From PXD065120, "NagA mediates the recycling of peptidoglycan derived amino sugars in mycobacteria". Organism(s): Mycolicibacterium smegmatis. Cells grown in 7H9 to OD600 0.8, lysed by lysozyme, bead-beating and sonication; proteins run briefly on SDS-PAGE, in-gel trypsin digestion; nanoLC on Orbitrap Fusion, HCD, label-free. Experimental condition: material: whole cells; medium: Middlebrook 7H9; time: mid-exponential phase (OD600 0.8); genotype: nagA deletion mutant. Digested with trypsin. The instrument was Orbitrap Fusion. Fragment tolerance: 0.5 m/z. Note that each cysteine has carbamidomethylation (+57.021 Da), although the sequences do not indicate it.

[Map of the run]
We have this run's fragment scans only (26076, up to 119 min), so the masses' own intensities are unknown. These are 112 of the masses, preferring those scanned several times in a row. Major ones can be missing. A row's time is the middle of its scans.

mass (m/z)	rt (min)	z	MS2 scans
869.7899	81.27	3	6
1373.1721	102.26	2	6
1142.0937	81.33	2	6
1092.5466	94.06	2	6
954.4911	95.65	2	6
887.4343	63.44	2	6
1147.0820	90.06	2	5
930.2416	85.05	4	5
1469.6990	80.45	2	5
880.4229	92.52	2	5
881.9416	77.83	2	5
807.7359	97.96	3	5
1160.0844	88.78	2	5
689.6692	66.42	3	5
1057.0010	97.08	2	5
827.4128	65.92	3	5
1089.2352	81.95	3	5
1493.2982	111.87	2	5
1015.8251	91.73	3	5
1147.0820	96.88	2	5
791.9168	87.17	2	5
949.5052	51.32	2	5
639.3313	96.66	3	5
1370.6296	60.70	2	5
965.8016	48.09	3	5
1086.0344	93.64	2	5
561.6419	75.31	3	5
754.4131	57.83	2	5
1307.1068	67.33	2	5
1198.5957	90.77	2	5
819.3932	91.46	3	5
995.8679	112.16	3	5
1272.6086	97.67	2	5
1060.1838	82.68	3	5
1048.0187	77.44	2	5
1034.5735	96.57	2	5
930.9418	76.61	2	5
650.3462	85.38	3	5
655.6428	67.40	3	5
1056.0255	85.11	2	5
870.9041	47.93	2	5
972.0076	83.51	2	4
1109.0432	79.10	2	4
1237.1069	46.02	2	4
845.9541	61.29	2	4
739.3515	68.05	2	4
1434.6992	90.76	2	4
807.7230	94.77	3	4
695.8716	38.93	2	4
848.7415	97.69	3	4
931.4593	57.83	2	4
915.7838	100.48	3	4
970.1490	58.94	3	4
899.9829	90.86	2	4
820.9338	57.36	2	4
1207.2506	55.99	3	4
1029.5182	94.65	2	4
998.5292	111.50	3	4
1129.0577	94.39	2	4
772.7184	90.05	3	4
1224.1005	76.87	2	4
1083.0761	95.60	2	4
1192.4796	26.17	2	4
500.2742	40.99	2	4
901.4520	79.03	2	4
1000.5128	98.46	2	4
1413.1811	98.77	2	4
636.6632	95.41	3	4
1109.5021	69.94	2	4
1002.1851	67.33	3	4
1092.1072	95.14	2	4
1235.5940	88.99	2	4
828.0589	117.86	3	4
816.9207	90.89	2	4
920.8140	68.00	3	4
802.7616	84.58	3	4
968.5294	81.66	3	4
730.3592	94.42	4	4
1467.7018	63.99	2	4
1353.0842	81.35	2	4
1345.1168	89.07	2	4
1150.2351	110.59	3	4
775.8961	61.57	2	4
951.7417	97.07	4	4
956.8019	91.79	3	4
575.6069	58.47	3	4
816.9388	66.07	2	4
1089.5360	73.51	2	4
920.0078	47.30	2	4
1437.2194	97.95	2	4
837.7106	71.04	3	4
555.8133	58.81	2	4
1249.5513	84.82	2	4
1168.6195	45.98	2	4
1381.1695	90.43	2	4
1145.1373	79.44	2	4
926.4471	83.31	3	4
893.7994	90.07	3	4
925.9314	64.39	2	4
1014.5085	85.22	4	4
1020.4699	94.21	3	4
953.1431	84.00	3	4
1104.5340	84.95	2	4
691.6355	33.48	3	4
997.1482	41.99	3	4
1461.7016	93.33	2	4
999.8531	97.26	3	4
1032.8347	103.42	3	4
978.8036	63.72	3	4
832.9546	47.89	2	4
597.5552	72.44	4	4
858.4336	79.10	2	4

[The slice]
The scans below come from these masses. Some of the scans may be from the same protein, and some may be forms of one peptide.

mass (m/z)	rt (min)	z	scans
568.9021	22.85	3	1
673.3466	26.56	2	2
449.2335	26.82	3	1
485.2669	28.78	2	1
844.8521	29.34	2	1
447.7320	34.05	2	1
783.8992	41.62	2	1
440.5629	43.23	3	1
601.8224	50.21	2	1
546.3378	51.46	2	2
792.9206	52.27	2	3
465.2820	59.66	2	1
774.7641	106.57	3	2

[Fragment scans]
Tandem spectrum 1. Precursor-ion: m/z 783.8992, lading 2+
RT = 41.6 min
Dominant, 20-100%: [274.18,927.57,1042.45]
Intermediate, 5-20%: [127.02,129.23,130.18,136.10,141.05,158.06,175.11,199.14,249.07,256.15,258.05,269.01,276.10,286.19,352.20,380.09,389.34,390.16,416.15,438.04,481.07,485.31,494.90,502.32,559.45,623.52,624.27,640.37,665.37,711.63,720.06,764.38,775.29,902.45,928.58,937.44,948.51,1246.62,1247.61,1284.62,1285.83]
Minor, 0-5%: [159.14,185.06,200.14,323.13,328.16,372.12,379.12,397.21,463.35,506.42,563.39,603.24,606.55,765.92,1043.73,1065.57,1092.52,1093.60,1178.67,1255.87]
Peptide candidates:
- GAGPNKDYVYIDVR 0.99
Fragment ions: 274.18: y2 | 1042.45: y8 | 927.57: y7 | 175.11: y1 | 380.09: b5-NH3 | 665.37: y5 | 902.45: b9 | 764.38: y6 | 502.32: y4 | 1284.62: y10 | 928.58: y7 M+1 | 720.06: y12^2+ | 256.15: y2-H2O | 389.34: y3 | 485.31: y4-NH3 | 136.10: imm. Y | 640.37: b7 | 397.21: b5 | 379.12: b5-H2O | 372.12: y3-NH3 | 1178.67: b11 | 1065.57: b10

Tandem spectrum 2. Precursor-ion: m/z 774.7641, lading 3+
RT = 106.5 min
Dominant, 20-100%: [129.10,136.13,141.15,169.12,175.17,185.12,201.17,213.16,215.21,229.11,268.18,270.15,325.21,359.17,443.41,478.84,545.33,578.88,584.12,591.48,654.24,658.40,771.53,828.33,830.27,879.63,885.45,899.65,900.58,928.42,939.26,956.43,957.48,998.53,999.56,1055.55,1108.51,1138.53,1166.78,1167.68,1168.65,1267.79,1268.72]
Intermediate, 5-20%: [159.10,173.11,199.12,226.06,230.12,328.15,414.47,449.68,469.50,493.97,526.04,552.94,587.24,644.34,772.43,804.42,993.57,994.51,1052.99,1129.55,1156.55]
Peptide candidates:
- ERADDIGAGAVTPAVGALLSVLAR 0.99
Fragment ions: 1166.78: y12 | 1167.68: y12 M+1 | 899.65: y9 | 956.43: b10 | 885.45: b9 | 658.40: y6 | 900.58: y9 M+1 | 578.88: b12^2+ | 545.33: y5 | 175.17: y1 | 478.84: b10^2+ | 771.53: y7 | 1055.55: b11 | 443.41: b9^2+ | 584.12: y12^2+ | 1267.79: y13 | 998.53: y10 | 268.18: b2-H2O | 957.48: b10 M+1 | 928.42: a10 | 229.11: y2-NH3 | 828.33: b8 | 359.17: y3 | 1138.53: b12-H2O | 1268.72: y13 M+1 | 772.43: y7 M+1 | 1156.55: b12 | 587.24: b5

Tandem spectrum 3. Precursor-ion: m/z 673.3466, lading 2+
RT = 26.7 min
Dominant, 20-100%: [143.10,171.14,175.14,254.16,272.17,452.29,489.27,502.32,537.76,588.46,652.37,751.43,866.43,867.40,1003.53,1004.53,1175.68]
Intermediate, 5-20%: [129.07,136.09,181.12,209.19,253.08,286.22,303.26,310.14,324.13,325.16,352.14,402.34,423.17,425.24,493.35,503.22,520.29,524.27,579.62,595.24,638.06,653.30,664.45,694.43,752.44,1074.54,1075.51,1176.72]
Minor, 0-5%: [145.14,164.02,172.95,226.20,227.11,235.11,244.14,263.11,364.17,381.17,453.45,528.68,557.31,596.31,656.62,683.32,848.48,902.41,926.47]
Peptide candidates:
- AVTAHDVYSVQR 0.99
Fragment ions: 502.32: y8^2+ | 866.43: y7 | 751.43: y6 | 1003.53: y8 | 143.10: a2 | 652.37: y5 | 588.46: y10^2+ | 1175.68: y10 | 254.16: b3-H2O | 171.14: b2 | 272.17: b3 | 867.40: y7 M+1 | 175.14: y1 | 1004.53: y8 M+1 | 537.76: y9^2+ | 489.27: y4 | 452.29: a5 | 638.06: y11^2+ | 1074.54: y9 | 325.16: b4-H2O | 595.24: b6 | 752.44: y6 M+1 | 1075.51: y9 M+1 | 664.45: prec-H2O^2+ | 694.43: b7 | 286.22: y2-NH3 | 653.30: y5 M+1 | 1176.72: y10 M+1 | 402.34: y3 | 136.09: imm. Y | 493.35: y8-H2O^2+ | 303.26: y2 | 926.47: b9-H2O | 596.31: b6 M+1 | 244.14: a3 | 848.48: y7-H2O

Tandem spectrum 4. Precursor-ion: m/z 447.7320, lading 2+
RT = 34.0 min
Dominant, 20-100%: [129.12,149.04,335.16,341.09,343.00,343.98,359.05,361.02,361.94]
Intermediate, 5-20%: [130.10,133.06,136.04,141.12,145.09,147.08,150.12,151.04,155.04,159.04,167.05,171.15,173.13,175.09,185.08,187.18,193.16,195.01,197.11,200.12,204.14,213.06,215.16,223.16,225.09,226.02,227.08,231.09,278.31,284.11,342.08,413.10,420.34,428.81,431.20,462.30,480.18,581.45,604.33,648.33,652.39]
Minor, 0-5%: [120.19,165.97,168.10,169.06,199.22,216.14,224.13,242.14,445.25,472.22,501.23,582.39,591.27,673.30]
Peptide candidates:
- ELATEFGK 0.90
Fragment ions: 129.12: y1-H2O | 215.16: a2 | 147.08: y1 | 225.09: b2-H2O | 187.18: y2-NH3 | 204.14: y2 | 462.30: y4-H2O | 480.18: y4 | 652.39: y6 | 673.30: b6-H2O | 120.19: imm. F

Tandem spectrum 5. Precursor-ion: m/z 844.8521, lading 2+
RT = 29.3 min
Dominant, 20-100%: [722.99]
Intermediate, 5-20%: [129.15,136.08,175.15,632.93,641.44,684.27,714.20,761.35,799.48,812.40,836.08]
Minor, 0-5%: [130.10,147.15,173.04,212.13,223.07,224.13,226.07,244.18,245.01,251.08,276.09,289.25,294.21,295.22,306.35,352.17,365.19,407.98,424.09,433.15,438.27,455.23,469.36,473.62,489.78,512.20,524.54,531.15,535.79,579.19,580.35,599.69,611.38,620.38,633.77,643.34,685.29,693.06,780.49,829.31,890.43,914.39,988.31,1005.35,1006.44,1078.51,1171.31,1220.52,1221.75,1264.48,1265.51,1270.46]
Peptide candidates:
- EDYPNRDDTNYMR 0.99
Fragment ions: 722.99: y11^2+ | 836.08: prec-H2O^2+ | 684.27: y5 | 175.15: y1 | 136.08: imm. Y | 641.44: y10^2+ | 799.48: y6 | 685.29: y5 M+1 | 1005.35: b8 | 1220.52: b10 | 1264.48: y10-NH3 | 780.49: y12^2+ | 306.35: y2 | 988.31: b8-NH3 | 914.39: y7 | 535.79: y8^2+ | 1006.44: b8 M+1 | 469.36: y3 | 289.25: y2-NH3 | 890.43: b7 | 1265.51: y10-NH3 M+1

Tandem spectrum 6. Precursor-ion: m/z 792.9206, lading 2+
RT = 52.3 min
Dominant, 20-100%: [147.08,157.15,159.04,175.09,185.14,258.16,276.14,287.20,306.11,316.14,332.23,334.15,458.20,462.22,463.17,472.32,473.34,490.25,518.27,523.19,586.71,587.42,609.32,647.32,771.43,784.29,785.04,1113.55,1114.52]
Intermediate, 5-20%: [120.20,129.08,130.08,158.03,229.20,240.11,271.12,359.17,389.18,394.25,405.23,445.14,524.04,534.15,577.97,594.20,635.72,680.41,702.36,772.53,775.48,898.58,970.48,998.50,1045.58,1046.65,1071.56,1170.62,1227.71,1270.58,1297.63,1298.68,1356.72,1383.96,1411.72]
Peptide candidates:
- ALLDQEGRDDLALR 0.99
Fragment ions: 175.09: y1 | 587.42: y5 | 185.14: b2 | 472.32: y4 | 1113.55: b10 | 586.71: y10^2+ | 784.29: prec-H2O^2+ | 157.15: a2 | 473.34: y4 M+1 | 523.19: b5-H2O or y9^2+ | 1114.52: b10 M+1 | 458.20: y8^2+ | 998.50: b9 | 577.97: y10-H2O^2+ | 898.58: y8-NH3 | 1270.58: y11-NH3 | 1297.63: b12 | 970.48: a9 | 1298.68: b12 M+1 | 702.36: y6 | 359.17: y3

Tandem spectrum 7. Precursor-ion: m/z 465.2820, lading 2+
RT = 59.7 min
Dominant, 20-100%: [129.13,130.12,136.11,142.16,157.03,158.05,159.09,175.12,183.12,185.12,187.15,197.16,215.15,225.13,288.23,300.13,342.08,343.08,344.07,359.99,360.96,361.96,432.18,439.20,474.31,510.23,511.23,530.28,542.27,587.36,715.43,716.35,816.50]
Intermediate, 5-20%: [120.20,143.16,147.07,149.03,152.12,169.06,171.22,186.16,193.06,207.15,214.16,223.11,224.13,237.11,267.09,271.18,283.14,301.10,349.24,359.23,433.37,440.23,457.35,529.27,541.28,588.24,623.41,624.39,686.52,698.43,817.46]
Peptide candidates:
- LTQLWLR 0.99
Fragment ions: 175.12: y1 | 715.43: y5 | 474.31: y3 | 187.15: a2 | 587.36: y4 | 816.50: y6 | 215.15: b2 | 343.08: b3 | 197.16: b2-H2O | 159.09: imm. W | 288.23: y2 | 271.18: y2-NH3 | 588.24: y4 M+1 | 624.39: b5-H2O | 698.43: y5-NH3 | 817.46: y6 M+1

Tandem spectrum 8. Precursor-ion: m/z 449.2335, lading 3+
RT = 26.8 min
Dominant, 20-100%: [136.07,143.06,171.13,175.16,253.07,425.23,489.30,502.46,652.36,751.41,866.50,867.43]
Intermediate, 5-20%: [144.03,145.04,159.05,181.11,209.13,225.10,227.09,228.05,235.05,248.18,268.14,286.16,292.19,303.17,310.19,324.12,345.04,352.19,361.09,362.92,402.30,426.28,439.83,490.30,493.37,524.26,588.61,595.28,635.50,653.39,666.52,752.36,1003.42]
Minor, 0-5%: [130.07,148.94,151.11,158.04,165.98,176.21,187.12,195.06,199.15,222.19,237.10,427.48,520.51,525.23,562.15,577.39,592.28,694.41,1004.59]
The same neutral mass as scan 3, at another charge and at about the same time. Recurring here: that scan's y2, y3, y4, y5, y6, y7, y8 and y8^2+.
Peptide candidates:
- AVTAHDVYSVQR 0.99
Fragment ions: 143.06: a2 | 866.50: y7 | 652.36: y5 | 502.46: y8^2+ | 136.07: imm. Y | 489.30: y4 | 751.41: y6 | 867.43: y7 M+1 | 171.13: b2 | 175.16: y1 | 653.39: y5 M+1 | 286.16: y2-NH3 | 752.36: y6 M+1 | 595.28: b6 | 303.17: y2 | 402.30: y3 | 493.37: y8-H2O^2+ | 490.30: y4 M+1 | 1003.42: y8 | 1004.59: y8 M+1 | 694.41: b7

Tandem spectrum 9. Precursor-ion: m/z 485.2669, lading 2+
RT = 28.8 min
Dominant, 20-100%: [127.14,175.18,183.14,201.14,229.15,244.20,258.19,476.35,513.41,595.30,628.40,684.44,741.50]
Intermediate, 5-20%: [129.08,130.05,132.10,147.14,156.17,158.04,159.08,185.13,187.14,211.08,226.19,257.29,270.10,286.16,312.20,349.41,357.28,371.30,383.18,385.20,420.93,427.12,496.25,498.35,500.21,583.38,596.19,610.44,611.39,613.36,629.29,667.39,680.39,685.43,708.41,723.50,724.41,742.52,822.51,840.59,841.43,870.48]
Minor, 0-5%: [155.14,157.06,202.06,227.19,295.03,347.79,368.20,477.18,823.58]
Peptide candidates:
- VWTSLAHR 0.99
Fragment ions: 684.44: y6 | 476.35: prec-H2O^2+ | 175.18: y1 | 258.19: a2 | 583.38: y5 | 159.08: imm. W | 870.48: y7 | 286.16: b2 | 685.43: y6 M+1 | 383.18: y3 | 496.25: y4 | 158.04: y1-NH3 | 312.20: y2 | 667.39: y6-NH3

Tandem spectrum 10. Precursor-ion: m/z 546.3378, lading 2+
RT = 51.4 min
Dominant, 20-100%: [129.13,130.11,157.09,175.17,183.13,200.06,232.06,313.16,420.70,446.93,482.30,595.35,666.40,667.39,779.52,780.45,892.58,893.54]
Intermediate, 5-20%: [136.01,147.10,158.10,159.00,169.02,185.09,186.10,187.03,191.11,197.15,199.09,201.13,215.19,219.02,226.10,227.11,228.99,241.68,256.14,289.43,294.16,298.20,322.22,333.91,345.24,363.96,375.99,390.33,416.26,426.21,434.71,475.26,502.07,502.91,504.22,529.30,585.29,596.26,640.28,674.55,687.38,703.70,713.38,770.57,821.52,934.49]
Peptide candidates:
- AQLLALHLGR 0.99
Fragment ions: 200.06: b2 | 892.58: y8 | 666.40: y6 | 779.52: y7 | 183.13: b2-NH3 | 482.30: y4 | 595.35: y5 | 893.54: y8 M+1 | 175.17: y1 | 446.93: y8^2+ | 313.16: b3 | 232.06: y2 | 157.09: y1-H2O | 345.24: y3 | 390.33: y7^2+ | 426.21: b4 | 596.26: y5 M+1 | 298.20: y5^2+ | 333.91: y6^2+

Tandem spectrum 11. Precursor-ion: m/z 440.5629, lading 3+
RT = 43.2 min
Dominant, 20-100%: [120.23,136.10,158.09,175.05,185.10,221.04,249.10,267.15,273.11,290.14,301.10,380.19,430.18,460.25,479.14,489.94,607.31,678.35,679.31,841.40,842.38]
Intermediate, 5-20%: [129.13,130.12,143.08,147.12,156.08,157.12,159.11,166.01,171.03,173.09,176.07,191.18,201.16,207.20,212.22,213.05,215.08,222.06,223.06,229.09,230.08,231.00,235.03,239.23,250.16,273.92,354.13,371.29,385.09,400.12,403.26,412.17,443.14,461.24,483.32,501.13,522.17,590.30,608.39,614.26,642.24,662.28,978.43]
Peptide candidates:
- VIEHYAFGIDR 0.99
Fragment ions: 175.05: y1 | 678.35: y6 | 841.40: y7 | 460.25: y4 | 185.10: a2 | 136.10: imm. Y | 273.11: y2-NH3 | 607.31: y5 | 842.38: y7 M+1 | 120.23: imm. F | 679.31: y6 M+1 | 489.94: y8^2+ | 290.14: y2 | 479.14: b4 | 158.09: y1-NH3 | 608.39: y5 M+1 | 213.05: b2 | 978.43: y8 | 403.26: y3 | 157.12: y1-H2O | 590.30: y5-NH3 | 642.24: b5

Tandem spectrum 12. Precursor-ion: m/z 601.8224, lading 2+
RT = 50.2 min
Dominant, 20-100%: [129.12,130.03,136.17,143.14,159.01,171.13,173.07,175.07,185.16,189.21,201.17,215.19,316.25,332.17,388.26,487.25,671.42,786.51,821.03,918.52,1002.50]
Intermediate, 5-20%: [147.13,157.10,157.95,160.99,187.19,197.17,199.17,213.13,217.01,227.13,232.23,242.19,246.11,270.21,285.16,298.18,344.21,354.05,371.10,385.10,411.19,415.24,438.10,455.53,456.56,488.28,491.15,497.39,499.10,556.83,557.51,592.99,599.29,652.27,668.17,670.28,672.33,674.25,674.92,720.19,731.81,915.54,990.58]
Peptide candidates:
- SISEDAIVAAAR 0.99
Fragment ions: 173.07: a2 | 1002.50: y10 | 175.07: y1 | 201.17: b2 | 671.42: y7 | 487.25: y5 | 786.51: y8 | 388.26: y4 | 915.54: y9 | 246.11: y2 | 157.10: y1-H2O | 270.21: b3-H2O | 672.33: y7 M+1 | 592.99: prec-H2O^2+

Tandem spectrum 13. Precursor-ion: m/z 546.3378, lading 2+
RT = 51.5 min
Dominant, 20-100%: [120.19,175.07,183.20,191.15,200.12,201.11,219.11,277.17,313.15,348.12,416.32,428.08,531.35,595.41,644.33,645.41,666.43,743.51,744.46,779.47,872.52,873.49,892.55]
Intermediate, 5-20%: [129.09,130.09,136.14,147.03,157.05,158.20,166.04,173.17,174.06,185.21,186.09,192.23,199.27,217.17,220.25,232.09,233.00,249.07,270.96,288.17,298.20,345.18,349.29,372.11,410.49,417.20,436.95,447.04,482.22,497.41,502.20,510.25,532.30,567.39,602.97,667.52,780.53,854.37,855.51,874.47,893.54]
Same precursor as scan 10 and at about the same time. The peaks in common include that scan's y3, y4, y5, y5^2+, y6, y7, y8 and y8^2+.
Peptide candidates:
- AQLLALHLGR 0.99
Fragment ions: 666.43: y6 | 200.12: b2 | 779.47: y7 | 892.55: y8 | 175.07: y1 | 313.15: b3 | 595.41: y5 | 893.54: y8 M+1 | 482.22: y4 | 447.04: y8^2+ | 780.53: y7 M+1 | 157.05: y1-H2O | 497.41: b5 | 345.18: y3 | 298.20: y5^2+ | 232.09: y2 | 667.52: y6 M+1

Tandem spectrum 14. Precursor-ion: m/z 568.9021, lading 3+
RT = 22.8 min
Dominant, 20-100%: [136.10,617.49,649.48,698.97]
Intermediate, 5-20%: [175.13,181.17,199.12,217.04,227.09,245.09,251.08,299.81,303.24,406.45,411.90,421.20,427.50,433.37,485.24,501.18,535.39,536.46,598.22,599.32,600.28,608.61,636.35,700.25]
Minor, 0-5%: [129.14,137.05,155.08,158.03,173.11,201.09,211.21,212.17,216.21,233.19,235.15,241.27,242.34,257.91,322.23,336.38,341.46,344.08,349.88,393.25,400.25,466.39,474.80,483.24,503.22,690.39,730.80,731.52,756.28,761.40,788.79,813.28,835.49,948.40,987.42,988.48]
Compared with scan 5, the neutral mass is about 15.99 Da heavier. Shared peaks include that scan's y1. Shifted by that mass, divided by the ion's charge: scan 5's y2 to 322.23, y3 to 485.24, y5 to 700.25, y10^2+ to 649.48, y11^2+ to 730.80.
Peptide candidates:
- EDYPNRDDTNYM[Oxidation]R 0.99
Fragment ions: 136.10: imm. Y | 649.48: y10^2+ | 227.09: b2-H2O | 175.13: y1 | 599.32: y4 | 245.09: b2 | 217.04: a2 | 485.24: y3 | 700.25: y5 | 503.22: b8^2+ | 730.80: y11^2+ | 322.23: y2 | 987.42: b8-H2O | 988.48: b8-H2O M+1

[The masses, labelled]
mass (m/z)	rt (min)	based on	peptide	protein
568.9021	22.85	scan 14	EDYPNRDDTNYM[Oxidation]R	sdhA
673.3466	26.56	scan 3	AVTAHDVYSVQR	derI2
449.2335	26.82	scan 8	AVTAHDVYSVQR	derI2
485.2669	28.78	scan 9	VWTSLAHR	Acyl-CoA dehydrogenase (I7GB42)
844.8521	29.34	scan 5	EDYPNRDDTNYMR	sdhA
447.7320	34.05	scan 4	ELATEFGK	Glutaryl-CoA dehydrogenase (A0R2X4)
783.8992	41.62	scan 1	GAGPNKDYVYIDVR	sdhA
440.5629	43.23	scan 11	VIEHYAFGIDR	Monooxygenase (A0R477)
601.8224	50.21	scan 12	SISEDAIVAAAR	MSMEG_5073
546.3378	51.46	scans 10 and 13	AQLLALHLGR	Glutaryl-CoA dehydrogenase (A0R2X4)
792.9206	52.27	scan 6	ALLDQEGRDDLALR	HesB/YadR/YfhF family protein (A0R061)
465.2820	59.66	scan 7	LTQLWLR	Acyl-CoA dehydrogenase (I7GB42)
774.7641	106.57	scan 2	ERADDIGAGAVTPAVGALLSVLAR	MSMEG_5073

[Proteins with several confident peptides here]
- Scans 1, 5 and 14: 2 peptides of Succinate dehydrogenase flavoprotein subunit (sdhA, I7FYK4). These scans cover residues 303-316 and 538-550 of its 584 residues.
- Scans 2 and 12: 2 peptides of Putative O-methyltransferase MSMEG_5073/MSMEI_4947 (MSMEG_5073, A0R2D5). These scans cover residues 15-50 of its 210 residues.
- Scans 4, 10 and 13: 2 peptides of Glutaryl-CoA dehydrogenase (MSMEG_5267, A0R2X4). These scans cover residues 59-66 and 307-316 of its 396 residues.
- Scans 7 and 9: 2 peptides of Acyl-CoA dehydrogenase (MSMEI_6406, I7GB42). These scans cover residues 147-154 and 271-277 of its 396 residues.